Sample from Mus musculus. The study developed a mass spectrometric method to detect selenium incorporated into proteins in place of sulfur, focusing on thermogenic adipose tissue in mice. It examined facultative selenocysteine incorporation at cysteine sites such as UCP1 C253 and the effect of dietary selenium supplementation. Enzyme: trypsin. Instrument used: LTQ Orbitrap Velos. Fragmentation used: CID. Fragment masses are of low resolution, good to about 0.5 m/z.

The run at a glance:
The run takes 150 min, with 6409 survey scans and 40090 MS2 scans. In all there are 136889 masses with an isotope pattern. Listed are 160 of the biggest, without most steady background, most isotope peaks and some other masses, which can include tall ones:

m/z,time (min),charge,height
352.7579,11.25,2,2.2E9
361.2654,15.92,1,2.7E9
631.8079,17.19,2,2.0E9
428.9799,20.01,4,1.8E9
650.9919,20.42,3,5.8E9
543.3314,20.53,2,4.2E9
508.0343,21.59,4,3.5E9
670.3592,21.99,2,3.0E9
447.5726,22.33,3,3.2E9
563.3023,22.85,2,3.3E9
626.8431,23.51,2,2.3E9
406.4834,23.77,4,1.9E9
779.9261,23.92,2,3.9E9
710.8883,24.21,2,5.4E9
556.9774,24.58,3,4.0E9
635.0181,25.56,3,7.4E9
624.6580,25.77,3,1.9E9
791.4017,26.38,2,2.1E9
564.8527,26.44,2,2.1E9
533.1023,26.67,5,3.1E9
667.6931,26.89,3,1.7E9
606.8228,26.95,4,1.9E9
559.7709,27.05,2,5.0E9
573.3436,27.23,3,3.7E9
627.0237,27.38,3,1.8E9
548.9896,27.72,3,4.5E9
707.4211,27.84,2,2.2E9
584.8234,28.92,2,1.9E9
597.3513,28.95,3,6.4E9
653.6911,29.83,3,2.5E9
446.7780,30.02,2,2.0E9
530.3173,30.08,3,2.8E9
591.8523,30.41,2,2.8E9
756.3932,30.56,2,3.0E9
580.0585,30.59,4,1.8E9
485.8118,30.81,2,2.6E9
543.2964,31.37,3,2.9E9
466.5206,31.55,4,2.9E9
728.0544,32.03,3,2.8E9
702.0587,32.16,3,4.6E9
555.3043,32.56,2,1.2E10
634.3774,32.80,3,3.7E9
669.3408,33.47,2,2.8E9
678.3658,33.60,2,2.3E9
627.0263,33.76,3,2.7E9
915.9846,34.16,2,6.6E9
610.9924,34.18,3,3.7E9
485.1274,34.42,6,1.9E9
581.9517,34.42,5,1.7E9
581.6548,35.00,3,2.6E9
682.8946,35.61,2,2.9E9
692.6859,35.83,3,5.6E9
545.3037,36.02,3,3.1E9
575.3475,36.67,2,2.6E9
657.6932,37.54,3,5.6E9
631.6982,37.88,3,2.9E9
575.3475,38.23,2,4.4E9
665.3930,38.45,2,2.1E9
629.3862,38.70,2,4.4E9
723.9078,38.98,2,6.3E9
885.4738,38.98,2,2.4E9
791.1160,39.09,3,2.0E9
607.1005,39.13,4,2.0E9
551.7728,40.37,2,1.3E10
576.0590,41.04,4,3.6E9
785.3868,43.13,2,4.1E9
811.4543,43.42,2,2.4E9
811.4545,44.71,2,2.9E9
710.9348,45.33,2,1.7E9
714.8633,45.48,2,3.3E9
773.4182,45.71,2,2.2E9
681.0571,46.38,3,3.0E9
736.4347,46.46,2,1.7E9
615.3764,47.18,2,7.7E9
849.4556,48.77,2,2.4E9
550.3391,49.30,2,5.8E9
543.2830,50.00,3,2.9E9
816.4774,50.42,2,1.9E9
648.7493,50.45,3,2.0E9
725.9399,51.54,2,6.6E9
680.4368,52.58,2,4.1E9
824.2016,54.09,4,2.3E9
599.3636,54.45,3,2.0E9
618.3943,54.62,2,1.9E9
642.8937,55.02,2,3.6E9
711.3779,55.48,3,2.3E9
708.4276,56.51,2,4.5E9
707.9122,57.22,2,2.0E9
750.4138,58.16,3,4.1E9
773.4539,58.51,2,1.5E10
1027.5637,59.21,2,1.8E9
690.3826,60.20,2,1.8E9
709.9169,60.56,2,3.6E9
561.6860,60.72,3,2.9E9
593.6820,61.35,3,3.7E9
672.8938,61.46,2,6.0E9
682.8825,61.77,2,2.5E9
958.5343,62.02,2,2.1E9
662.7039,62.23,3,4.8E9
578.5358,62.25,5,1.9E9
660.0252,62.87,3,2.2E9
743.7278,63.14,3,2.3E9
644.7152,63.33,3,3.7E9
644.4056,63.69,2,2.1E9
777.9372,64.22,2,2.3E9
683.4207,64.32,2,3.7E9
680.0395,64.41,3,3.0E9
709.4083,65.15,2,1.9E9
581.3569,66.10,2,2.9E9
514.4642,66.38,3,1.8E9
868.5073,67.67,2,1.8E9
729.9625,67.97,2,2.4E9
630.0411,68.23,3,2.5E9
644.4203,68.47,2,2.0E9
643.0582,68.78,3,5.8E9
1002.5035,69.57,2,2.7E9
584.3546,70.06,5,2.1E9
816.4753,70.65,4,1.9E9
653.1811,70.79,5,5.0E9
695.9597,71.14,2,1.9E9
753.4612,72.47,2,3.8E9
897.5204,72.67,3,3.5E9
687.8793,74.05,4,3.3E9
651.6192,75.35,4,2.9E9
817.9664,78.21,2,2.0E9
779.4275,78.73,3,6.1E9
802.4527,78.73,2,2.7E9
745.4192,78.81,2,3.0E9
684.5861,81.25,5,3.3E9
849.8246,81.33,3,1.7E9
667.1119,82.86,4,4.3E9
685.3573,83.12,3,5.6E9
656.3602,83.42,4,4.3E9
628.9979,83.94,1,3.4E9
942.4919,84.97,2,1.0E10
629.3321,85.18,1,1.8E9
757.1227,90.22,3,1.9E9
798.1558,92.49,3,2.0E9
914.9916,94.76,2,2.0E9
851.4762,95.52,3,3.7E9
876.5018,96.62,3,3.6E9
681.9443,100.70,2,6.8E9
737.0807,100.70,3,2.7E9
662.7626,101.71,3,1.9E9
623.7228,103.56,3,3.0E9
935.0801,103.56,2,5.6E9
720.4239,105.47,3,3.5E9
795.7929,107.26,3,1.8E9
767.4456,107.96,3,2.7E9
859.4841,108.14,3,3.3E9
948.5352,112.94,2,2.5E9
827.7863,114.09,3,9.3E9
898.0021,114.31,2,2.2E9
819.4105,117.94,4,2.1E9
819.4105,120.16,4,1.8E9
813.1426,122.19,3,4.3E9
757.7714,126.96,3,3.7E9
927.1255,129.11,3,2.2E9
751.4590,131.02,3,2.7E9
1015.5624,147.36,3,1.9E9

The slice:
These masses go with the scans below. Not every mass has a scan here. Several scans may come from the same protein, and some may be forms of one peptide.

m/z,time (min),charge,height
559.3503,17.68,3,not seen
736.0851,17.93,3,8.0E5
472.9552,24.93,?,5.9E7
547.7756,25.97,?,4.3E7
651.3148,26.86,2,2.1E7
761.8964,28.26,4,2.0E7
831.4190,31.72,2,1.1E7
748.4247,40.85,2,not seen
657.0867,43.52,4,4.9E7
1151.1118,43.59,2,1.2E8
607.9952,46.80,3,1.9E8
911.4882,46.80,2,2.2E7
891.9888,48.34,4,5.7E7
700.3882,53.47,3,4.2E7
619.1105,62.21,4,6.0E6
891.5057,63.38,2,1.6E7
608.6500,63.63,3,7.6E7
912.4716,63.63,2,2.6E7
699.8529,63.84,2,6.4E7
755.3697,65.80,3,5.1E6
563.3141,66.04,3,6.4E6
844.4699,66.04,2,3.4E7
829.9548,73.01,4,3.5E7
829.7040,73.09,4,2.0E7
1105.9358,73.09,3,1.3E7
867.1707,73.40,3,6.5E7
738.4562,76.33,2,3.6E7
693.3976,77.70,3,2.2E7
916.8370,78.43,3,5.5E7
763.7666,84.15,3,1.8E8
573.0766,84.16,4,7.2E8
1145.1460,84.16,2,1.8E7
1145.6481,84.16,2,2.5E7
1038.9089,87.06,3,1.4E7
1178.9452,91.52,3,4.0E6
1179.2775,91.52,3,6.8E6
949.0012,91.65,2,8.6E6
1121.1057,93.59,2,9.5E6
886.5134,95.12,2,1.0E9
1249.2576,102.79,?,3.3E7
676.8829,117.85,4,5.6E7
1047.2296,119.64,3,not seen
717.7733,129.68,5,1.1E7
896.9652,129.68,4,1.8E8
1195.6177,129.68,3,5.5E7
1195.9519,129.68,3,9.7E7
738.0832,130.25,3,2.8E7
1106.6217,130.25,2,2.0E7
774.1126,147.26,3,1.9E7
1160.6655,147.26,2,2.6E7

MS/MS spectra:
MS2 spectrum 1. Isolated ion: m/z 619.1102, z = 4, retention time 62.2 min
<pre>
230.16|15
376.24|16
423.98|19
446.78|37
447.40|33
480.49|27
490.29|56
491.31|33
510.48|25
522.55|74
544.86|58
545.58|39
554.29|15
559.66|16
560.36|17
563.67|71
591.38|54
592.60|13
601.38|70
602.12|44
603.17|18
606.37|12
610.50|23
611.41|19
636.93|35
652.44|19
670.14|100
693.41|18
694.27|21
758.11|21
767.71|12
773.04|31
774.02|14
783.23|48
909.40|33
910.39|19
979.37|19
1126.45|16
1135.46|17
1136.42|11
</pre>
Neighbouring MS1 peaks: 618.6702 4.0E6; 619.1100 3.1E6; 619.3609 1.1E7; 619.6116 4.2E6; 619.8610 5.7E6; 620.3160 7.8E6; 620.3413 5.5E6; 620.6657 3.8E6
Rank 1: (+229.16)-DFMATNPEHLEILK(+229.16)K(+229.16)
Posterior probability: 99%
From: ER degradation-enhancing alpha-mannosidase-like protein 3 (Edem3, Q2HXL6)
Peaks accounted for: 670.14: y7(2+); 522.55: y9(3+); 601.38: y6(2+); 544.86: y5(2+); 490.29: y8(3+); 783.23: y9(2+); 636.93: b9(2+); 447.40: y7(3+); 909.40: b6; 480.49: y4(2+); 694.27: b4; 758.11: b11(2+); 910.39: b6+i; 423.98: y3(2+); 693.41: b10(2+); 1135.46: b8; 376.24: y1; 1136.42: b8+i

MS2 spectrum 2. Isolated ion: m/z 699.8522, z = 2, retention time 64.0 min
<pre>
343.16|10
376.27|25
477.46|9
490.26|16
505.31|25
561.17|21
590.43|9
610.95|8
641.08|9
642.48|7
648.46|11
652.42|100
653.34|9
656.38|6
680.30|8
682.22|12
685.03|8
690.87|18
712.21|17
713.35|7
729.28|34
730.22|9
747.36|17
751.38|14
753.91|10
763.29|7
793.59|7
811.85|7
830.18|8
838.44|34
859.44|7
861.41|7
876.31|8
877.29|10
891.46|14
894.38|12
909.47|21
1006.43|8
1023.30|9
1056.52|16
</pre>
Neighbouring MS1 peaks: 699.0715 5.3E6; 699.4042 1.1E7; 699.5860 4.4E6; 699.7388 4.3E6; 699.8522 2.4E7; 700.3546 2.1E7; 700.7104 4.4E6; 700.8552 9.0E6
Rank 1: NC(+125.05)FASVFEK(+229.16)
Posterior probability: 99%
From: Actin-related protein 2/3 complex subunit 2 (Arpc2, Q9CVB6)
Peaks accounted for: 652.42: y3; 729.28: b6-H2O; 838.44: y5; 505.31: y2; 376.27: y1; 909.47: y6; 561.17: b4; 690.87: precursor-H2O(2+); 747.36: b6; 1056.52: y7; 490.26: b3; 891.46: y6-H2O; 751.38: y4; 894.38: b7; 648.46: b5; 877.29: b7-NH3; 343.16: b2; 730.22: b6-H2O+i; 653.34: y3+i; 1023.30: b8; 876.31: b7-H2O; 1006.43: b8-NH3

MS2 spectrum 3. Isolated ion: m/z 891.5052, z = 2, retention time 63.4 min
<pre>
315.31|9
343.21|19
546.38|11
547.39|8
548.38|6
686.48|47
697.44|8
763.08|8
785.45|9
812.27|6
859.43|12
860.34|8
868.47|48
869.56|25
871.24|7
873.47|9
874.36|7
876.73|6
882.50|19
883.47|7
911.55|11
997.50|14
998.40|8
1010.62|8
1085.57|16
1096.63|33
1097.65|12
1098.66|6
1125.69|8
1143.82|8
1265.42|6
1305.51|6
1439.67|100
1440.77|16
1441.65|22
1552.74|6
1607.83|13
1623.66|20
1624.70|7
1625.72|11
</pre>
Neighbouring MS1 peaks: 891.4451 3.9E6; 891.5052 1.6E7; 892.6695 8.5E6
Rank 1: (+229.16)-IPSAVSSPLNSPLDR
Posterior probability: 90%
From: Nuclear pore complex protein Nup153 (Nup153, E9Q3G8)
Peaks accounted for: 1439.67: y14; 882.50: precursor-H2O(2+); 343.21: b1; 1440.77: y14+i; 1085.57: y10; 1607.83: b14; 911.55: y8; 315.31: a1; 697.44: b5

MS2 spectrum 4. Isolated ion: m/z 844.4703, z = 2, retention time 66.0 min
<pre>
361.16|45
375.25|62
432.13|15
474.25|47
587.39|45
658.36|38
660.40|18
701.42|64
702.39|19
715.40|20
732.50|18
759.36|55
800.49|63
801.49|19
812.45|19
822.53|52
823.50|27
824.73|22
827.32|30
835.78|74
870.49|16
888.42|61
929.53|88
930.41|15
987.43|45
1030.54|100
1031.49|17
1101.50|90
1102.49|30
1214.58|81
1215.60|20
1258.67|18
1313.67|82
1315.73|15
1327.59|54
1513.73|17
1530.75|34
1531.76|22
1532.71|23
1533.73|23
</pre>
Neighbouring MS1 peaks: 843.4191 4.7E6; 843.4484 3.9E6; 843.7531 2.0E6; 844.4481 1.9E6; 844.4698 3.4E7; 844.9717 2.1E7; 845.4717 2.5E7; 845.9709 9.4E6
Rank 1: (+229.16)-MLLNVETPADVTR
Posterior probability: 99%
From: Ribosomal oxygenase 2 (Riox2, Q8CD15)
Peaks accounted for: 1030.54: b7; 1101.50: y10; 929.53: b6; 1313.67: b10; 1214.58: y11; 835.78: precursor-H2O(2+); 701.42: b4; 800.49: b5; 375.25: y3; 888.42: y8; 759.36: y7; 1327.59: y12; 474.25: b2; 587.39: b3; 361.16: b1; 987.43: y9; 658.36: y6; 1102.49: y10+i; 1215.60: y11+i; 801.49: b5+i; 702.39: b4+i; 1513.73: b12; 1031.49: b7+i; 870.49: y8-H2O; 930.41: b6+i

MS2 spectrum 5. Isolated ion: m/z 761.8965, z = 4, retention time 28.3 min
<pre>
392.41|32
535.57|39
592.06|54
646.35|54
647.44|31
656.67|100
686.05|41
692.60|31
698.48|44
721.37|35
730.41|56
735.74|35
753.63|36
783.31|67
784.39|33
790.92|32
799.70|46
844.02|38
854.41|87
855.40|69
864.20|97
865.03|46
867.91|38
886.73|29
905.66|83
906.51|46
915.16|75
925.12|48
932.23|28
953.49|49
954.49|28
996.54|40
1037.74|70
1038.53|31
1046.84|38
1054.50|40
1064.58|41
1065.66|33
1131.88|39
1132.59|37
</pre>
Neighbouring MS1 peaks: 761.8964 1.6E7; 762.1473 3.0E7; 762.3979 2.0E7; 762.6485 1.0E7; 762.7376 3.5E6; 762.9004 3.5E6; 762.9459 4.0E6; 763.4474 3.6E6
Rank 1: (+229.16)-RPLTTSPSLEGTQETYTVAHEENVR
Posterior probability: 99%
From: MAPK regulated corepressor interacting protein 2 (Mcrip2, Q9CQB2)
Peaks accounted for: 864.20: b14(2+); 854.41: y7; 783.31: y6; 646.35: y5; 592.06: b9(2+); 953.49: y8; 799.70: b13(2+); 1054.50: y9; 1131.88: b19(2+); 1046.84: b17(2+); 735.74: b12(2+); 784.39: y6+i; 886.73: b22(3+); 954.49: y8+i; 932.23: y16(2+)

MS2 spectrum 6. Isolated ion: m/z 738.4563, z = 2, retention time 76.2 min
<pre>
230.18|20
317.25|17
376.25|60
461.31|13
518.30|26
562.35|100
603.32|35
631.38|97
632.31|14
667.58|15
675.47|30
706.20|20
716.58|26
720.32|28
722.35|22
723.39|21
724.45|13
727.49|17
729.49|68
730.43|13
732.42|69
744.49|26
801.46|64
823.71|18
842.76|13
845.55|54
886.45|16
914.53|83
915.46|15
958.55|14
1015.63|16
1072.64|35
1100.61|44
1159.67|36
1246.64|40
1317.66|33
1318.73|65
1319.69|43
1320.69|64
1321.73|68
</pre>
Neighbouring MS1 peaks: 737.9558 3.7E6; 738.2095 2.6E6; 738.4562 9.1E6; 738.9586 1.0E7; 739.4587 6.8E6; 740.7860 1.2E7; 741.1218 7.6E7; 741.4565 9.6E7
Rank 1: (+229.16)-SSGGLLGLWK(+229.16)
Posterior probability: 99%
From: Pleckstrin homology domain-containing family O member 2 (Plekho2, Q8K124)
Peaks accounted for: 562.35: y2; 631.38: b5; 914.53: b8; 732.42: y4; 729.49: precursor-H2O(2+); 801.46: b7; 376.25: y1 or a2; 845.55: y5; 1100.61: b9; 1159.67: y9; 1072.64: y8; 675.47: y3; 518.30: b4; 744.49: b6; 317.25: b1; 1015.63: y7; 915.46: b8+i; 632.31: b5+i; 958.55: y6; 461.31: b3

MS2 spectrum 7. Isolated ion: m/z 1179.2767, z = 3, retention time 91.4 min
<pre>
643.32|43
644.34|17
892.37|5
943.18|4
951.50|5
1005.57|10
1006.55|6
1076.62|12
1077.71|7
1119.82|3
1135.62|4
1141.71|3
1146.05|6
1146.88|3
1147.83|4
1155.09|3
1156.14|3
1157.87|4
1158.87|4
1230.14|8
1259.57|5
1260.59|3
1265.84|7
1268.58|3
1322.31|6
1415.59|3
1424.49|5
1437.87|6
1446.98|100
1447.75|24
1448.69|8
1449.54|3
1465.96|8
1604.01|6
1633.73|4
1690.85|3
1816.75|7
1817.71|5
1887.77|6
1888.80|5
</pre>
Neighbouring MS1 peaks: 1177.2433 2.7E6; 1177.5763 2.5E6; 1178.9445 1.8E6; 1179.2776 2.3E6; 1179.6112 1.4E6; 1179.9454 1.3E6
Rank 1: (+229.16)-VYLTWLAPSEEDQATQETQK(+229.16)DPREEL picked at isotope +1
Posterior probability: 90%
From: Beta-1,3-glucosyltransferase (B3glct, Q8BHT6)
Peaks accounted for: 1446.98: b21(2+); 643.32: y5; 644.34: y5+i; 1076.62: b7; 1005.57: b6; 1230.14: y19(2+); 1465.96: y23(2+); 1265.84: y20(2+); 1077.71: b7+i; 1006.55: b6+i; 1322.31: y21(2+); 1437.87: b21-H2O(2+); 1604.01: y25(2+); 892.37: b5; 951.50: y14(2+); 1633.73: b12

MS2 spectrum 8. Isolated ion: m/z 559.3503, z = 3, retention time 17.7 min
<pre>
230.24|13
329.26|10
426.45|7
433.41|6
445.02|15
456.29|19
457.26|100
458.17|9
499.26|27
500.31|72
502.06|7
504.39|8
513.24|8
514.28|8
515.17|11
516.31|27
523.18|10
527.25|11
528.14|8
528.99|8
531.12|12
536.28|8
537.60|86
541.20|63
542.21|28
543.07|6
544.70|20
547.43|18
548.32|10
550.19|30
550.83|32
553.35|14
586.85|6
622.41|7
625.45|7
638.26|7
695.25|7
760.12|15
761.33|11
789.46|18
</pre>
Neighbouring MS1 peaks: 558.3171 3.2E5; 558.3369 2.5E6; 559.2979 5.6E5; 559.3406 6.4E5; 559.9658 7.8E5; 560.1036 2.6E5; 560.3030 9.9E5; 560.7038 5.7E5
Rank 1: unassigned

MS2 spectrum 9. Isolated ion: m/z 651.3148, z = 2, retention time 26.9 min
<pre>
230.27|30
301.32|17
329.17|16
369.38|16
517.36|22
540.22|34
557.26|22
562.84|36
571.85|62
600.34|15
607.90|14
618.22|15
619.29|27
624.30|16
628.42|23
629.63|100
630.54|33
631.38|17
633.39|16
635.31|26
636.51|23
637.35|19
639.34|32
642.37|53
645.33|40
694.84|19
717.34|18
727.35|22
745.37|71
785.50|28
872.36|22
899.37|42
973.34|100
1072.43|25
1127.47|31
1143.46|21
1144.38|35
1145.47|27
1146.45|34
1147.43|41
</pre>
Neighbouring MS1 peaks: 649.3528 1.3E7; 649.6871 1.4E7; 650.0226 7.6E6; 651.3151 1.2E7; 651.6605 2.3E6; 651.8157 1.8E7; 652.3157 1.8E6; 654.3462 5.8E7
Rank 1: (+229.16)-VTSC(+125.05)PGC(+125.05)R
Posterior probability: 99%
From: GATOR2 complex protein MIOS (Mios, Q8VE19)
Peaks accounted for: 973.34: y7; 745.37: b4; 642.37: precursor-H2O(2+); 899.37: b6; 1127.47: b7; 785.50: y5; 872.36: y6; 557.26: y4; 727.35: b4-H2O; 517.36: b3; 717.34: a4; 301.32: a1; 329.17: b1

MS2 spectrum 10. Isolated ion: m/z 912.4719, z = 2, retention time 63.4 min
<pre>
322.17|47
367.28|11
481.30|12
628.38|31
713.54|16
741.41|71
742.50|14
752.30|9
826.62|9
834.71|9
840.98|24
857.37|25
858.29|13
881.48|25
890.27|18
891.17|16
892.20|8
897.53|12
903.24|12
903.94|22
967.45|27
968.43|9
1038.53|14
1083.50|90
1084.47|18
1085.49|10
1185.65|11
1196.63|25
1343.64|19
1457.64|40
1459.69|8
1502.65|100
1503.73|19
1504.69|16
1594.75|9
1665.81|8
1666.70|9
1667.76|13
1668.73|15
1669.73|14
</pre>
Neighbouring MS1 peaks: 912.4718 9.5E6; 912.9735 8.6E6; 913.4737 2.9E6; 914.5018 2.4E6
Rank 1: (+229.16)-HNFLPEAFTTDFR
Posterior probability: 99%
From: ER degradation-enhancing alpha-mannosidase-like protein 3 (Edem3, Q2HXL6)
Peaks accounted for: 1502.65: b11; 1083.50: y9; 741.41: b4; 322.17: y2; 1457.64: y12; 628.38: b3; 967.45: b6; 857.37: y7; 1196.63: y10; 1503.73: b11+i; 1343.64: y11; 1084.47: y9+i; 1038.53: b7; 742.50: b4+i; 858.29: y7+i; 481.30: b2; 367.28: b1; 1185.65: b8

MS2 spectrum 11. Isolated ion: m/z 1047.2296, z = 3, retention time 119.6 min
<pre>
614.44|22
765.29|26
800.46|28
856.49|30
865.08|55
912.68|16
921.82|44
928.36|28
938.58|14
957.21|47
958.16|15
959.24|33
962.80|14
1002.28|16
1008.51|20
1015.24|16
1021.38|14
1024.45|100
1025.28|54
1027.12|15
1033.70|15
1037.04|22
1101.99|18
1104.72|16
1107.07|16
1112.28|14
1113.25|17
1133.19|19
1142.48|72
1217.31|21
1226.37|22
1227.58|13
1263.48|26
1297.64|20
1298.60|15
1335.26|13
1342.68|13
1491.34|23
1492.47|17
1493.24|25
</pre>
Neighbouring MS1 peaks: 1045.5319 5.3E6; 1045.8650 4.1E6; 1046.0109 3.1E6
Rank 1: (+229.16)-LLNNGDK(+229.16)WEAEIAANIQADYLYR picked at isotope +1
Posterior probability: 55%
Next best: (+229.16)-LLNNGDK(+229.16)WEAEIAAN(+0.98)IQADYLYR, probability 15%; (+229.16)-LLNNGDK(+229.16)WEAEIAANIQ(+0.98)ADYLYR, probability 5%
From: NADH dehydrogenase [ubiquinone] iron-sulfur protein 8, mitochondrial (Ndufs8, Q8K3J1), if the peptide is right
Peaks accounted for, assuming the first: 1024.45: y8-NH3; 1142.48: y17(2+); 865.08: b11(2+); 1025.28: y8-NH3+i; 957.21: b13(2+); 921.82: b12(2+); 856.49: b6; 928.36: y7; 1263.48: b19(2+); 765.29: b9(2+); 614.44: y4; 1226.37: y10; 1297.64: y11; 1133.19: y17-H2O(2+); 912.68: b12-H2O(2+); 1298.60: y11+i

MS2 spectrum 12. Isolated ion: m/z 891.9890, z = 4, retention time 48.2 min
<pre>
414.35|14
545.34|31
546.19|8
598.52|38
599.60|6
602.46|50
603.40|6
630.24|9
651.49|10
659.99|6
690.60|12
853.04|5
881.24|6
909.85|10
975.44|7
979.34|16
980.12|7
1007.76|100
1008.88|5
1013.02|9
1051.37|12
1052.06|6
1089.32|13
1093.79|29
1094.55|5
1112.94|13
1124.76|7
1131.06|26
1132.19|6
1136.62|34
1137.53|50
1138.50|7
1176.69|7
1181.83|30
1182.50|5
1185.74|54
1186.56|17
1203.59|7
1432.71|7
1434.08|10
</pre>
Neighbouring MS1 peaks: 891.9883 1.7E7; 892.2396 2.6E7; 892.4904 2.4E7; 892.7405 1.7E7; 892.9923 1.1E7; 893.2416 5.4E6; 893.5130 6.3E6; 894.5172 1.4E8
Rank 1: (+229.16)-ALMPPVK(+229.16)PSPGPETSAVEDSK(+229.16)ETPAGER
Posterior probability: 99%
From: Pleckstrin homology domain-containing family O member 2 (Plekho2, Q8K124)
Peaks accounted for: 1007.76: y25(3+); 1185.74: y21(2+); 602.46: y9(2+); 1137.53: y20(2+); 598.52: b7(2+); 545.34: b3; 1181.83: b19(2+); 1093.79: y19(2+); 1131.06: b27(3+); 979.34: b22(3+); 414.35: b2; 1089.32: y27(3+); 1051.37: y26(3+) or b17-NH3(2+); 690.60: b9(2+); 909.85: y22(3+); 1013.02: b23(3+); 630.24: y6; 546.19: b3+i; 1176.69: y21-H2O(2+); 1203.59: y9; 975.44: y24(3+); 659.99: y10(2+); 853.04: y14(2+)

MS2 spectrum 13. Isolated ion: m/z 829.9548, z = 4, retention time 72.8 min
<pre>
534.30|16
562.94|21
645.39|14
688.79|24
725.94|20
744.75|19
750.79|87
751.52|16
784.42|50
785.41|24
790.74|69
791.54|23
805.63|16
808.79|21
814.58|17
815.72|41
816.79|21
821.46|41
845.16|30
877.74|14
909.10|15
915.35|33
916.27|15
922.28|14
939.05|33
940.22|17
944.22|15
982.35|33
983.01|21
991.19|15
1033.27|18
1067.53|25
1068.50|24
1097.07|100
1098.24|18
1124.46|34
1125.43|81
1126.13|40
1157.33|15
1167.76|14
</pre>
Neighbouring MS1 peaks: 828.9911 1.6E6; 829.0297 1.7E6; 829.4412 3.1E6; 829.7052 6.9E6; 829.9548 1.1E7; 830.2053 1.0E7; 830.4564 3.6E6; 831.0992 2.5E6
Rank 1: (+229.16)-QPVPPTALPAHLQPSAQTQGPWPLASSGPR picked at isotope +1
Posterior probability: 55%
From: MAPK regulated corepressor interacting protein 2 (Mcrip2, Q9CQB2), if the peptide is right
Peaks accounted for: 1097.07: b19(2+); 1125.43: b20(2+); 790.74: b13(2+); 784.42: y8; 1124.46: y11; 982.35: b17(2+); 1067.53: y10; 785.41: y8+i; 562.94: y11(2+); 534.30: y10(2+); 909.10: b16-H2O(2+)

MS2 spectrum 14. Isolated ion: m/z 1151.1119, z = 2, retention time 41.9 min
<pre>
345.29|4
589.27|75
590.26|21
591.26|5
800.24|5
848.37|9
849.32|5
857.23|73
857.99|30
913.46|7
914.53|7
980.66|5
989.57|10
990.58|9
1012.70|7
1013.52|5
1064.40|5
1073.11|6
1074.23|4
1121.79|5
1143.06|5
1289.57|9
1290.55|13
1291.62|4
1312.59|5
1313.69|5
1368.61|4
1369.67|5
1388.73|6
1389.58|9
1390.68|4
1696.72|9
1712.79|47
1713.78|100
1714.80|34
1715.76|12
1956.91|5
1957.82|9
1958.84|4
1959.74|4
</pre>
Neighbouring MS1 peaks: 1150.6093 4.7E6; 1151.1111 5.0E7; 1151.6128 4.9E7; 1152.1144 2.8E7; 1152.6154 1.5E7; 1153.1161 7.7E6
Rank 1: no reliable match

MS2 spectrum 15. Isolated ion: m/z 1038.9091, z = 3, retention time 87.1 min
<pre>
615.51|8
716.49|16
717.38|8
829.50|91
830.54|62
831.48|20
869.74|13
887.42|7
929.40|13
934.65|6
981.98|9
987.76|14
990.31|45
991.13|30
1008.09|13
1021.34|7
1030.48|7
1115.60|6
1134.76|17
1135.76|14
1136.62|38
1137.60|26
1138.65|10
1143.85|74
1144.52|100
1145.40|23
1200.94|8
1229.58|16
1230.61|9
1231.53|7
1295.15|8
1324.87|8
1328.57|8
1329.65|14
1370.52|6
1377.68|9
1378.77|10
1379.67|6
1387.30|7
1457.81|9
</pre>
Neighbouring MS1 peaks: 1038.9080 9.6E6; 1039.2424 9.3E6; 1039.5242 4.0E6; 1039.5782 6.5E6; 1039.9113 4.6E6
Rank 1: (+229.16)-ISQSALPPLPGSPAIQVNGEWETHK(+229.16)
Posterior probability: 90%
From: Rho GTPase-activating protein 12 (Arhgap12, Q8C0D4)
Peaks accounted for: 829.50: b6; 1143.85: y19(2+); 830.54: b6+i; 990.31: y16(2+); 1136.62: b9; 1137.60: b9+i; 1134.76: y19-H2O(2+); 1229.58: y8; 716.49: b5; 929.40: y5; 869.74: y13(2+); 1457.81: b13-NH3; 1230.61: y8+i; 1377.68: b12; 717.38: b5+i; 1328.57: y9; 615.51: y8(2+); 934.65: b17-H2O(2+); 1370.52: b24(2+); 1115.60: y7

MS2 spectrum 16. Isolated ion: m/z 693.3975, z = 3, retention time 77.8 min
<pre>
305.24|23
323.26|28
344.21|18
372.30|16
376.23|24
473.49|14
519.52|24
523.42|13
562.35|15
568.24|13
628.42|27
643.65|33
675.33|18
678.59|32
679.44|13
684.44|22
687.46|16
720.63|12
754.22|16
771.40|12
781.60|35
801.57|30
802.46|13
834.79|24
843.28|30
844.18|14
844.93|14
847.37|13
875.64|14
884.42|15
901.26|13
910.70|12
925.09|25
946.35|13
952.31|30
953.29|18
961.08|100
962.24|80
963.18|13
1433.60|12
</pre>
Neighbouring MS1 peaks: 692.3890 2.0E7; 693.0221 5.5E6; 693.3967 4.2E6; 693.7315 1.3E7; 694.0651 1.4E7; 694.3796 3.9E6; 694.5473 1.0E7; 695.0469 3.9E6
Rank 1: (+229.16)-YYQSLFSLSDLK(+229.16)R
Posterior probability: 99%
From: Ribosomal oxygenase 2 (Riox2, Q8CD15)
Peaks accounted for: 952.31: b12(2+); 843.28: y12(2+); 323.26: y3(2+); 628.42: y3-NH3; 684.44: b3; 687.46: precursor-H2O(3+); 884.42: b5; 847.37: y5; 771.40: b4; 1433.60: b10

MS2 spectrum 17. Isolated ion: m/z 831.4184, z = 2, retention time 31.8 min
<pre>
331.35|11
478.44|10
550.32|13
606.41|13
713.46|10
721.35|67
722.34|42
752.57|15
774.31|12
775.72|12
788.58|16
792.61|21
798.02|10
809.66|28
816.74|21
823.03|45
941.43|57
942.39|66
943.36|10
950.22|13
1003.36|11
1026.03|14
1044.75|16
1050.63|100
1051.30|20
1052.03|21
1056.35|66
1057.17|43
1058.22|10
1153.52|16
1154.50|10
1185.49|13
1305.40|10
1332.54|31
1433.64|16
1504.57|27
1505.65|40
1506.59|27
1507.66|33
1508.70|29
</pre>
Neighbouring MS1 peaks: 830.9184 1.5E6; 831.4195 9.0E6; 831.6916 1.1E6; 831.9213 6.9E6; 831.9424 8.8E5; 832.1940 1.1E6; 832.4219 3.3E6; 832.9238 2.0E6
Rank 1: (+229.16)-TFQDC(+125.05)YSSK(+229.16)
Posterior probability: 99%
From: Enoyl-CoA hydratase, mitochondrial (Echs1, Q8BH95)
Peaks accounted for: 721.35: b4; 1056.35: y6; 941.43: y5; 1057.17: y6+i; 606.41: b3; 550.32: y3; 331.35: b1; 713.46: y4; 478.44: b2

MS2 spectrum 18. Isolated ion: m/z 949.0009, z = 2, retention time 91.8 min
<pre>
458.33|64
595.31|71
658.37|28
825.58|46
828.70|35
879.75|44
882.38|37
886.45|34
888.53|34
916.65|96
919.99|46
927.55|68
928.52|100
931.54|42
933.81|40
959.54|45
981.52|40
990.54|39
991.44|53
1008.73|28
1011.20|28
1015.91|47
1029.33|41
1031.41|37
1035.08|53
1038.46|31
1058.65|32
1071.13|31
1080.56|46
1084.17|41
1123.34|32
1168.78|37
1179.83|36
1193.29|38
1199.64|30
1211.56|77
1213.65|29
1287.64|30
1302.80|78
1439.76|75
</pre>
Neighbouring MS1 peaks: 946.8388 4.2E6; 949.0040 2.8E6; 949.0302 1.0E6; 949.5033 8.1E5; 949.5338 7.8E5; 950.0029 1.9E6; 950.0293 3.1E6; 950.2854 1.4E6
Rank 1: (+229.16)-LDC(+125.05)PVVGWQQELR
Posterior probability: 90%
From: Dehydrogenase/reductase SDR family member 13 (Dhrs13, Q5SS80)
Peaks accounted for: 916.65: y7; 1211.56: y10; 1439.76: y11; 458.33: b2; 981.52: b6; 882.38: b5; 1038.46: b7; 658.37: a3

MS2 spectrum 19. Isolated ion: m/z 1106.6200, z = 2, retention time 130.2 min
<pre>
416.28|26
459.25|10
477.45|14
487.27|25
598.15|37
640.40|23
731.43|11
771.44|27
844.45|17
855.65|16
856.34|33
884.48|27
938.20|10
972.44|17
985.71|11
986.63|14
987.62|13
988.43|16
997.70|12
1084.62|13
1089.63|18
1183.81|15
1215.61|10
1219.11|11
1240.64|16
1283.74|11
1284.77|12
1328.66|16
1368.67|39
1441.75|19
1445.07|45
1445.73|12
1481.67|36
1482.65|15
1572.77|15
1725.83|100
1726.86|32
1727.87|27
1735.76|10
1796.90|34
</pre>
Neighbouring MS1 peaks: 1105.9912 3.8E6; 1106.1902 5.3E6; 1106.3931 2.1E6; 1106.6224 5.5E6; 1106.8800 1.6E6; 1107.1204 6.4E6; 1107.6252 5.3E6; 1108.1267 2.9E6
Rank 1: (+229.16)-WAPFIQENLLMYTK(+229.16)
Posterior probability: 99%
From: Sphingomyelin phosphodiesterase 4 (Smpd4, Q6ZPR5)
Peaks accounted for: 1725.83: y12; 1368.67: y9; 1481.67: y10; 1796.90: y13; 1726.86: y12+i; 884.48: y5; 771.44: y4; 416.28: b1; 487.27: b2; 640.40: y3; 1441.75: b10; 972.44: b6; 844.45: b5; 1240.64: y8; 1328.66: b9; 1482.65: y10+i; 1572.77: b11; 477.45: y2; 997.70: y6; 731.43: b4; 1735.76: b12; 1215.61: b8; 459.25: a2

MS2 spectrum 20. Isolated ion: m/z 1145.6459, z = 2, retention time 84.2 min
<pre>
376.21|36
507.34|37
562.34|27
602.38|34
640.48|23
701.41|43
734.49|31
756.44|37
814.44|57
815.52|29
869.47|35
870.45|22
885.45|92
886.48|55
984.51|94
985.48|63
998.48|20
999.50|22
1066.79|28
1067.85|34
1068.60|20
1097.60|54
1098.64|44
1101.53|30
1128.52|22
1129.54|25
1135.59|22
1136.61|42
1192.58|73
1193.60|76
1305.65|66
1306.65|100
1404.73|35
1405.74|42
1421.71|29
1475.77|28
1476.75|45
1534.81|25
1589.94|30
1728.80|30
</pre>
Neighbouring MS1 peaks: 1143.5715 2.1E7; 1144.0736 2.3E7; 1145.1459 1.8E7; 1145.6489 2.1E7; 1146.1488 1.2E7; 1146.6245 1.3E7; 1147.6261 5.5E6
Rank 1: (+229.16)-NEEVLAVLGHELGHWK(+229.16) picked at isotope +1
Posterior probability: 98%
From: CAAX prenyl protease 1 homolog (Zmpste24, Q80W54)
Peaks accounted for: 984.51: b7; 885.45: b6; 1192.58: y8; 1305.65: y9; 985.48: b7+i; 814.44: b5; 886.48: b6+i; 1097.60: b8; 1098.64: b8+i; 701.41: b4; 756.44: y4; 376.21: y1; 869.47: y5; 1404.73: y10; 602.38: b3; 815.52: b5+i; 1475.77: y11; 562.34: y2; 1135.59: y7; 870.45: y5+i; 998.48: y6

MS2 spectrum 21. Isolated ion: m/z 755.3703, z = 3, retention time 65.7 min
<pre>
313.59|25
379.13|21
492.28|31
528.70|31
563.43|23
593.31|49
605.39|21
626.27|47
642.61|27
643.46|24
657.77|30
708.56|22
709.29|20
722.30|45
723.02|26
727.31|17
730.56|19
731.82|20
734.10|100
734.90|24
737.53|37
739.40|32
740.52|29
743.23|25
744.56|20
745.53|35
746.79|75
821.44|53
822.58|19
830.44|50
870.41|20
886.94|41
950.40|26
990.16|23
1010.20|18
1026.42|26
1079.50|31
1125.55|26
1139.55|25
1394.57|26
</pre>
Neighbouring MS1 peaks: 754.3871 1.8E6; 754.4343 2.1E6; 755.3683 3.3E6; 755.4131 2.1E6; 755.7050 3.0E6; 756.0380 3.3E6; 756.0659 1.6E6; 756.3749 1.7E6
Rank 1: (+229.16)-QMHMIGEEEESEIFGLR
Posterior probability: 99%
From: Ribosomal oxygenase 2 (Riox2, Q8CD15)
Peaks accounted for: 821.44: y7; 830.44: b12(2+); 593.31: b8(2+); 626.27: b3; 722.30: b10(2+); 886.94: b13(2+); 739.40: b4-H2O; 528.70: b7(2+); 492.28: y4; 1079.50: y9; 657.77: b9(2+); 1394.57: y12; 950.40: y8; 313.59: b3(2+); 379.13: b4(2+); 605.39: y5; 870.41: b5; 822.58: y7+i

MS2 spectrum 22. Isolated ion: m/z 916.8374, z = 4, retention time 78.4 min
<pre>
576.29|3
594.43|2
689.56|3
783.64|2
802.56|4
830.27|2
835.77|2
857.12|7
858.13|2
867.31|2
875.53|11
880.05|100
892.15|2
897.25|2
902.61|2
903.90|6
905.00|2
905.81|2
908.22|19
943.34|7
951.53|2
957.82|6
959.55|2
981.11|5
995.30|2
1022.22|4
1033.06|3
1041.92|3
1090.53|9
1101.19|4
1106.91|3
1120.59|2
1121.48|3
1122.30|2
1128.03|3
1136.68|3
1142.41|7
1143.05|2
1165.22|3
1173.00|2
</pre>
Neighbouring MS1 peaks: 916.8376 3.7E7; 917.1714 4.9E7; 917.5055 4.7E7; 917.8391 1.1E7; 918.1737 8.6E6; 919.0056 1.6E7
Rank 1: unknown

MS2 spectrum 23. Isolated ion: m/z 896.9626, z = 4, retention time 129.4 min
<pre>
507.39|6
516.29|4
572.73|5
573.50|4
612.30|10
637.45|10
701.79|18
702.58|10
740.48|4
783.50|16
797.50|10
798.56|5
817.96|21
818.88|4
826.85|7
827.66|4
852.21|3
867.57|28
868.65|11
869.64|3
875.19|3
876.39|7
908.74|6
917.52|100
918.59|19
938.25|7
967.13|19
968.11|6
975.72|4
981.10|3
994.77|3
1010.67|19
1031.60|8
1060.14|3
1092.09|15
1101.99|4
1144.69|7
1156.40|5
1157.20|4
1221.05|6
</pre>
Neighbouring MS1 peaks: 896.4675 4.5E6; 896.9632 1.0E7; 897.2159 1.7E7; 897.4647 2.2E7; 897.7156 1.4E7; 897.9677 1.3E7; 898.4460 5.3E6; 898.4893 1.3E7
Rank 1: (+229.16)-IVLFDTLLEEYSVPNK(+229.16)DNQEESGMEAR
Posterior probability: 90%
From: CAAX prenyl protease 1 homolog (Zmpste24, Q80W54)
Peaks accounted for: 917.52: y14(2+); 867.57: b13-H2O(2+); 967.13: y15(2+); 1010.67: y16(2+); 783.50: b11(2+); 1092.09: y17(2+); 612.30: y14(3+); 637.45: b9(2+); 1031.60: b7; 1144.69: b8; 1221.05: y19(2+)

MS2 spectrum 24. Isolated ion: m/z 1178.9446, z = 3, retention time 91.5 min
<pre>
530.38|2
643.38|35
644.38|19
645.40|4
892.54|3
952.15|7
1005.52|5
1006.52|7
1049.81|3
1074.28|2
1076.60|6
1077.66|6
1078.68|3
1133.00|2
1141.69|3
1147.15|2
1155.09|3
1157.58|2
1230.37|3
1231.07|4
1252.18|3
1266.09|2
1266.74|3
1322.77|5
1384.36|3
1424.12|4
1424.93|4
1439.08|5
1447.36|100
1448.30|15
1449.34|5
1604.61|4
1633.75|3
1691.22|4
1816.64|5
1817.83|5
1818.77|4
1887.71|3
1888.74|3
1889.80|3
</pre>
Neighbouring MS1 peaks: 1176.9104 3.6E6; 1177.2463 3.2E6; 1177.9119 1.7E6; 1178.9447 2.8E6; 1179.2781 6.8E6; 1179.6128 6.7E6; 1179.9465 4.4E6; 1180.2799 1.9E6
Rank 1: (+229.16)-VYLTWLAPSEEDQATQETQK(+229.16)DPREEL
Posterior probability: 60%
From: Beta-1,3-glucosyltransferase (B3glct, Q8BHT6), if the peptide is right
Peaks accounted for: 643.38: y5; 644.38: y5+i; 1076.60: b7; 1005.52: b6; 1230.37: y19(2+); 892.54: b5; 1633.75: b12

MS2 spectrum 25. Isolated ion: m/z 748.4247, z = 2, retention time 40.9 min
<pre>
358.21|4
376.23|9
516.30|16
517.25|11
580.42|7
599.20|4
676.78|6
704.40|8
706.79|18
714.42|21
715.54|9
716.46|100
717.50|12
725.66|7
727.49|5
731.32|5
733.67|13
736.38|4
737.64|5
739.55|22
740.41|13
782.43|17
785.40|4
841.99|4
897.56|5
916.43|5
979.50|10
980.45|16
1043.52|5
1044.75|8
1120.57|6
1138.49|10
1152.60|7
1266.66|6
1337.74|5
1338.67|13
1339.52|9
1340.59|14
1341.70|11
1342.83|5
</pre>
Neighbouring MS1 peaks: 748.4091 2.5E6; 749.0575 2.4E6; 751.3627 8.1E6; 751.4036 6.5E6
Rank 1: (+229.16)-QIQDAMGFK(+229.16)
Posterior probability: 99%
From: Plasminogen activator inhibitor 1 (Serpine1, P22777)
Peaks accounted for: 739.55: precursor-H2O(2+); 714.42: b4; 782.43: y5; 1138.49: y8; 376.23: y1; 715.54: b4+i; 580.42: y3; 916.43: b6; 897.56: y6; 785.40: b5

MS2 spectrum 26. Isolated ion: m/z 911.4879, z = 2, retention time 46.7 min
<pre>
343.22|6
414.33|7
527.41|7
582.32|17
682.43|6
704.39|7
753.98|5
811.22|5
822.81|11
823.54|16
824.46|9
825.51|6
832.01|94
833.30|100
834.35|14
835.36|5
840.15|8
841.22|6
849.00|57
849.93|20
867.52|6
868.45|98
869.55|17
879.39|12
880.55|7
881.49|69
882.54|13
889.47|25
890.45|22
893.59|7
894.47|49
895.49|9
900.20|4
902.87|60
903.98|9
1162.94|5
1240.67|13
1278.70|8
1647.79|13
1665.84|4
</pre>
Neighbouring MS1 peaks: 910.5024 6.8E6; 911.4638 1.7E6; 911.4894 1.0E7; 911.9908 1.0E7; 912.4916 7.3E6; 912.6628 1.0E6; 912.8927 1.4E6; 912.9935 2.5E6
Rank 1: (+229.16)-LALGGC(+125.05)TNRPFYR
Posterior probability: 90%
From: Small ribosomal subunit protein bS16m (Mrps16, Q9CPX7)
Peaks accounted for: 902.87: precursor-H2O(2+); 582.32: y4; 1647.79: b12; 1240.67: b9; 527.41: b3; 414.33: b2; 343.22: b1

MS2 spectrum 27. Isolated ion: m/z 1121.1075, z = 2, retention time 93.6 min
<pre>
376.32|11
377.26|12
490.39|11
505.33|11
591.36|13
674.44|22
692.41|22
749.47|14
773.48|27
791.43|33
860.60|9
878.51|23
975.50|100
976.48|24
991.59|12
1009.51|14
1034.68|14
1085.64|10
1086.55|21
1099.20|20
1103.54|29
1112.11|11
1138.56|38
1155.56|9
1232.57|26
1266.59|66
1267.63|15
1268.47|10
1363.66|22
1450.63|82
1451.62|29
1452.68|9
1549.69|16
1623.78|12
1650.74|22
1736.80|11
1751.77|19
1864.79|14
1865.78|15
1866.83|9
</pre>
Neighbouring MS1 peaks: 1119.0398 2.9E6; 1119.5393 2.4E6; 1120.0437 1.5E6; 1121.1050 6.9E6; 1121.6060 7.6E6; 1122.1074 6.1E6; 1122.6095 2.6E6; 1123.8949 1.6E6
Rank 1: (+229.16)-FLTTVSMEQPEMLEK(+229.16)
Posterior probability: 99%
From: Glutathione S-transferase kappa 1 (Gstk1, Q9DCM2)
Peaks accounted for: 975.50: y6; 1450.63: y10; 1266.59: b9; 1138.56: b8; 791.43: b5; 1103.54: y7; 1451.62: y10+i; 773.48: b5-H2O; 1232.57: y8; 976.48: y6+i; 878.51: b6 or y5; 674.44: b4-H2O; 1363.66: y9 or b10; 1650.74: y12; 692.41: b4; 1086.55: y7-NH3; 1751.77: y13; 1549.69: y11; 1267.63: b9+i; 1009.51: b7; 1864.79: y14; 749.47: y4; 591.36: b3; 991.59: b7-H2O; 1623.78: b12; 377.26: b1; 376.32: y1; 1112.11: precursor-H2O(2+); 505.33: y2; 1736.80: b13; 490.39: b2

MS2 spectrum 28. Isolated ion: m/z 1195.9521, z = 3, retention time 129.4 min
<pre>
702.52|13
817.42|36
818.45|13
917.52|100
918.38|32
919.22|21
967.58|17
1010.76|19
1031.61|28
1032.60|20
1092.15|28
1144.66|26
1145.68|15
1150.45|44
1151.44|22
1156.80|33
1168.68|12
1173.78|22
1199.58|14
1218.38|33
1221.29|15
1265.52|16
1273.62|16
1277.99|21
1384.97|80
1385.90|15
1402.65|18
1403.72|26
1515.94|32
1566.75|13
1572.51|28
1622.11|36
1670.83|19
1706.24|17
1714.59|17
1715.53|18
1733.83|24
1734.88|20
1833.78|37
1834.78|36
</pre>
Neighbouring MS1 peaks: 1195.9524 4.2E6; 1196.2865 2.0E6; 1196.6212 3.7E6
Rank 1: (+229.16)-IVLFDTLLEEYSVPNK(+229.16)DNQEESGMEAR picked at isotope +1
Posterior probability: 98%
From: CAAX prenyl protease 1 homolog (Zmpste24, Q80W54)
Peaks accounted for: 917.52: y14(2+); 1384.97: y22(2+); 1150.45: y10; 1833.78: y14; 1622.11: y26(2+); 817.42: b5; 1834.78: y14+i; 1156.80: y18(2+); 1218.38: b17(2+); 1515.94: y24(2+); 1031.61: b7; 1572.51: y25(2+); 1092.15: y17(2+); 1403.72: b20(2+); 1144.66: b8; 1151.44: y10+i; 1277.99: y20(2+); 1032.60: b7+i; 1670.83: b25(2+); 1010.76: y16(2+) or y24(3+); 1402.65: b10; 1706.24: b26(2+); 1273.62: b9; 1265.52: y11; 1221.29: y19(2+); 1145.68: b8+i; 702.52: b4; 818.45: b5+i

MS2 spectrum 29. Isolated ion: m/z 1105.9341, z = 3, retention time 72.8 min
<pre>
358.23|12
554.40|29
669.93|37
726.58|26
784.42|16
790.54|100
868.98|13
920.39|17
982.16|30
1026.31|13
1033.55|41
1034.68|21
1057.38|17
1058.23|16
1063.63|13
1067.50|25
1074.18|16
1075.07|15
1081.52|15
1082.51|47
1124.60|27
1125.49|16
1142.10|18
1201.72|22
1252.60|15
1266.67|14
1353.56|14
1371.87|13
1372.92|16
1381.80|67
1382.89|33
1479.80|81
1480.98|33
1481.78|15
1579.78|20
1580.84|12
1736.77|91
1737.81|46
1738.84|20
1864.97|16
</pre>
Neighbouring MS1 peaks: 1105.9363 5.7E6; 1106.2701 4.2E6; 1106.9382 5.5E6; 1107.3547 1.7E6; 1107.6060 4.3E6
Rank 1: (+229.16)-QPVPPTALPAHLQPSAQTQGPWPLASSGPR
Posterior probability: 99%
From: MAPK regulated corepressor interacting protein 2 (Mcrip2, Q9CQB2)
Peaks accounted for: 790.54: b13(2+); 1736.77: y17; 1479.80: y29(2+); 1381.80: y27(2+); 1737.81: y17+i; 1033.55: b8; 669.93: b11(2+); 982.16: b17(2+); 554.40: b3; 1124.60: y11; 726.58: b12(2+); 1067.50: y10; 1201.72: b10; 1034.68: b8+i; 1579.78: b13; 1142.10: y22(2+); 920.39: b7; 1864.97: y18; 784.42: y8; 1125.49: y11+i; 1372.92: y27-H2O(2+); 1252.60: y12; 1266.67: b22(2+); 1353.56: y13; 868.98: y17(2+); 1371.87: b24(2+); 1580.84: b13+i; 358.23: b1

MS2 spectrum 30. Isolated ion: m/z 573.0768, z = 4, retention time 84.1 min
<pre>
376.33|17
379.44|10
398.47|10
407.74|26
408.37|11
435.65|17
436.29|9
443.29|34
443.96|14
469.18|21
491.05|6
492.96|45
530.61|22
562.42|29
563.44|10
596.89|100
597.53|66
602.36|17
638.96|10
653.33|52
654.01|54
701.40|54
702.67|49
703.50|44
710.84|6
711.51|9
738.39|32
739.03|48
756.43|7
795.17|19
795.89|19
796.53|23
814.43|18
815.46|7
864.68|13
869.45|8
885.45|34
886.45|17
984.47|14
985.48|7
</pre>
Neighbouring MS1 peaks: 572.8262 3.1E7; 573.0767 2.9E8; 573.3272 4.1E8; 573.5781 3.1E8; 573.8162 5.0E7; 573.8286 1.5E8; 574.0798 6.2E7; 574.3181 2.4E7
Rank 1: (+229.16)-NEEVLAVLGHELGHWK(+229.16)
Posterior probability: 99%
From: CAAX prenyl protease 1 homolog (Zmpste24, Q80W54)
Peaks accounted for: 596.89: y8(2+); 701.40: b4; 653.33: y9(2+); 492.96: y11(3+) or b7(2+); 885.45: b6; 738.39: y11(2+) or y4-H2O; 562.42: y2; 407.74: b5(2+); 530.61: y12(3+); 469.18: y10(3+); 795.89: b13(2+); 795.17: y12(2+); 814.43: b5; 376.33: y1; 602.36: b3; 886.45: b6+i; 984.47: b7; 864.68: b14(2+); 398.47: y8(3+); 563.44: y2+i; 638.96: b15(3+); 436.29: y9(3+); 869.45: y5; 815.46: b5+i; 985.48: b7+i; 756.43: y4; 710.84: b11(2+)

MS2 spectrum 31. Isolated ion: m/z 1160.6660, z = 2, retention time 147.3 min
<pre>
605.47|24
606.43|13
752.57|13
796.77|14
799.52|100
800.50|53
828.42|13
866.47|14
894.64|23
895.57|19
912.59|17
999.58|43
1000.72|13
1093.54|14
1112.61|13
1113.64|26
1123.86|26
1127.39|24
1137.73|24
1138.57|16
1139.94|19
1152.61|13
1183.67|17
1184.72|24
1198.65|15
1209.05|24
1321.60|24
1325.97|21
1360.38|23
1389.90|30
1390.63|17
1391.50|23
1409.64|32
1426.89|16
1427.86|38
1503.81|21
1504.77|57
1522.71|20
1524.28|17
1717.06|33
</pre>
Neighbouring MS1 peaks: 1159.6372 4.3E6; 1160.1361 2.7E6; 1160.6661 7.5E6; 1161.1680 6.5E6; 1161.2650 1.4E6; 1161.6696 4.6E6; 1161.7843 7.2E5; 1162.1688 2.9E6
Rank 1: (+229.16)-YPDFAAGWALSIPLVNK(+229.16)
Posterior probability: 99%
From: Beta-1,3-glucosyltransferase (B3glct, Q8BHT6)
Peaks accounted for: 799.52: y5; 800.50: y5+i; 999.58: y7; 1137.73: b8; 605.47: b3; 1321.60: b10; 894.64: b6; 1503.81: b12-H2O; 1183.67: y9; 912.59: y6; 1138.57: b8+i; 1426.89: y11; 866.47: a6; 1000.72: y7+i; 1112.61: y8; 752.57: b4; 1152.61: precursor-NH3(2+)

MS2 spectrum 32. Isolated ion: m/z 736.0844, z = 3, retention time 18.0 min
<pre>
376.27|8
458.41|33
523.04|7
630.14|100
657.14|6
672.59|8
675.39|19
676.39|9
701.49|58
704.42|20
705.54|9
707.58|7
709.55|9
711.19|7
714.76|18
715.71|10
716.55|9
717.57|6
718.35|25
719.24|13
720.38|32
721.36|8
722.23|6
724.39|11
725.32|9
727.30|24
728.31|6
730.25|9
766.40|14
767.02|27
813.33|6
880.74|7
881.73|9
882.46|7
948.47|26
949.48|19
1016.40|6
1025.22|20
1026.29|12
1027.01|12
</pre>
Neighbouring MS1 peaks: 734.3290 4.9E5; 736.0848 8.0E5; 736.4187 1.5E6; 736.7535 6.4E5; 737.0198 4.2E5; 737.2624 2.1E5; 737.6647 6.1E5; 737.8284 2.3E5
Rank 1: (+229.16)-RK(+229.16)GDEVDGTDEVAK(+229.16)
Posterior probability: 90%
From: Poly [ADP-ribose] polymerase 1 (Parp1, P11103)
Peaks accounted for: 630.14: b7(2+); 458.41: b4(2+); 948.47: y7; 949.48: y7+i; 675.39: y4; 766.40: b10(2+); 676.39: y4+i; 730.25: precursor-H2O(3+); 376.27: y1; 523.04: b5(2+); 880.74: b12(2+)

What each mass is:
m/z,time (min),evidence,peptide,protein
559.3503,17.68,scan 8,unassigned,-
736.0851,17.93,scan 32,(+229.16)-RK(+229.16)GDEVDGTDEVAK(+229.16),Parp1
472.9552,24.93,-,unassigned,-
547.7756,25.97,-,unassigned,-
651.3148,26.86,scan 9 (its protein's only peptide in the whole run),(+229.16)-VTSC(+125.05)PGC(+125.05)R,Mios (rests on one peptide)
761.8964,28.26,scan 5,(+229.16)-RPLTTSPSLEGTQETYTVAHEENVR,Mcrip2
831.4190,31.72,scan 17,(+229.16)-TFQDC(+125.05)YSSK(+229.16),Echs1
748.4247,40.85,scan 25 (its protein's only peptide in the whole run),(+229.16)-QIQDAMGFK(+229.16),Serpine1 (rests on one peptide)
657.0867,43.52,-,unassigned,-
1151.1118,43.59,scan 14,unassigned,-
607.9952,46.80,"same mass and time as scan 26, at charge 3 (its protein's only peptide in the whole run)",(+229.16)-LALGGC(+125.05)TNRPFYR,Mrps16 (rests on one peptide)
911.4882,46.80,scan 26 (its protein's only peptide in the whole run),(+229.16)-LALGGC(+125.05)TNRPFYR,Mrps16 (rests on one peptide)
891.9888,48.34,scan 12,(+229.16)-ALMPPVK(+229.16)PSPGPETSAVEDSK(+229.16)ETPAGER,Plekho2
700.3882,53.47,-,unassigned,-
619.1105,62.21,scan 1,(+229.16)-DFMATNPEHLEILK(+229.16)K(+229.16),Edem3
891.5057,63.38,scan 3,(+229.16)-IPSAVSSPLNSPLDR,Nup153
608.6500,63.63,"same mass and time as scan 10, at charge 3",(+229.16)-HNFLPEAFTTDFR,Edem3
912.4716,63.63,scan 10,(+229.16)-HNFLPEAFTTDFR,Edem3
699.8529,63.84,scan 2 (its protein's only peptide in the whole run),NC(+125.05)FASVFEK(+229.16),Arpc2 (rests on one peptide)
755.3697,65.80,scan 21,(+229.16)-QMHMIGEEEESEIFGLR,Riox2
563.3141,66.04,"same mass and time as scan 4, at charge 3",(+229.16)-MLLNVETPADVTR,Riox2
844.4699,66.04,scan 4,(+229.16)-MLLNVETPADVTR,Riox2
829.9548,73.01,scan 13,(+229.16)-QPVPPTALPAHLQPSAQTQGPWPLASSGPR picked at isotope +1 (uncertain),"Mcrip2, if the peptide is right"
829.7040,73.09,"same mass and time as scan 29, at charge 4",(+229.16)-QPVPPTALPAHLQPSAQTQGPWPLASSGPR,Mcrip2
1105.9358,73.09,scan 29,(+229.16)-QPVPPTALPAHLQPSAQTQGPWPLASSGPR,Mcrip2
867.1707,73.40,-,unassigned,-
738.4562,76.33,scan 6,(+229.16)-SSGGLLGLWK(+229.16),Plekho2
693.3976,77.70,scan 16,(+229.16)-YYQSLFSLSDLK(+229.16)R,Riox2
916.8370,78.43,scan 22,unassigned,-
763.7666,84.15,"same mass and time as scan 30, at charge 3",(+229.16)-NEEVLAVLGHELGHWK(+229.16),Zmpste24
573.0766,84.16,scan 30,(+229.16)-NEEVLAVLGHELGHWK(+229.16),Zmpste24
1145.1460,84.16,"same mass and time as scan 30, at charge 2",(+229.16)-NEEVLAVLGHELGHWK(+229.16),Zmpste24
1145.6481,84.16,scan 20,(+229.16)-NEEVLAVLGHELGHWK(+229.16) picked at isotope +1,Zmpste24
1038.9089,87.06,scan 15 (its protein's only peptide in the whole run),(+229.16)-ISQSALPPLPGSPAIQVNGEWETHK(+229.16),Arhgap12 (rests on one peptide)
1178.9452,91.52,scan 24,(+229.16)-VYLTWLAPSEEDQATQETQK(+229.16)DPREEL (uncertain),"B3glct, if the peptide is right"
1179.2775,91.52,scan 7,(+229.16)-VYLTWLAPSEEDQATQETQK(+229.16)DPREEL picked at isotope +1,B3glct
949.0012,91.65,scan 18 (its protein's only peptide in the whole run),(+229.16)-LDC(+125.05)PVVGWQQELR,Dhrs13 (rests on one peptide)
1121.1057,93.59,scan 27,(+229.16)-FLTTVSMEQPEMLEK(+229.16),Gstk1
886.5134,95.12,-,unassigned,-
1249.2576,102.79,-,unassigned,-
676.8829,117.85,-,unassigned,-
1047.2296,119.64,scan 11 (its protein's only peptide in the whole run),(+229.16)-LLNNGDK(+229.16)WEAEIAANIQADYLYR picked at isotope +1 (uncertain),"Ndufs8, if the peptide is right (rests on one peptide)"
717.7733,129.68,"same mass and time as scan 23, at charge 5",(+229.16)-IVLFDTLLEEYSVPNK(+229.16)DNQEESGMEAR,Zmpste24
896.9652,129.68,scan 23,(+229.16)-IVLFDTLLEEYSVPNK(+229.16)DNQEESGMEAR,Zmpste24
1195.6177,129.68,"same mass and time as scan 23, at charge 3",(+229.16)-IVLFDTLLEEYSVPNK(+229.16)DNQEESGMEAR,Zmpste24
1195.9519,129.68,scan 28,(+229.16)-IVLFDTLLEEYSVPNK(+229.16)DNQEESGMEAR picked at isotope +1,Zmpste24
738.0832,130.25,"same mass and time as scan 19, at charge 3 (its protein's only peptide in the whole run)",(+229.16)-WAPFIQENLLMYTK(+229.16),Smpd4 (rests on one peptide)
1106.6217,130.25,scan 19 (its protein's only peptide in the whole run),(+229.16)-WAPFIQENLLMYTK(+229.16),Smpd4 (rests on one peptide)
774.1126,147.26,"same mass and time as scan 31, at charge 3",(+229.16)-YPDFAAGWALSIPLVNK(+229.16),B3glct
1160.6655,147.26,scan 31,(+229.16)-YPDFAAGWALSIPLVNK(+229.16),B3glct

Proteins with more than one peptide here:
- Scans 1 and 10: 2 peptides of ER degradation-enhancing alpha-mannosidase-like protein 3 (Edem3, Q2HXL6). These scans cover residues 383-395 and 581-595 of its 931 residues.
- Scans 4, 16 and 21: 3 peptides of Ribosomal oxygenase 2 (Riox2, Q8CD15). These scans cover residues 76-88, 294-306 and 402-418 of its 465 residues.
- Scans 5 and 29: 2 peptides of MAPK regulated corepressor interacting protein 2 (Mcrip2, Q9CQB2). These scans cover residues 36-65 and 75-99 of its 160 residues. Scan 13 may belong here too.
- Scans 6 and 12: 2 peptides of Pleckstrin homology domain-containing family O member 2 (Plekho2, Q8K124). These scans cover residues 28-37 and 203-230 of its 495 residues.
- Scans 7 and 31: 2 peptides of Beta-1,3-glucosyltransferase (B3glct, Q8BHT6). These scans cover residues 174-190 and 464-489 of its 489 residues. Scan 24 may belong here too.
- Scans 20, 23, 28 and 30: 2 peptides of CAAX prenyl protease 1 homolog (Zmpste24, Q80W54). These scans cover residues 277-303 and 326-341 of its 475 residues.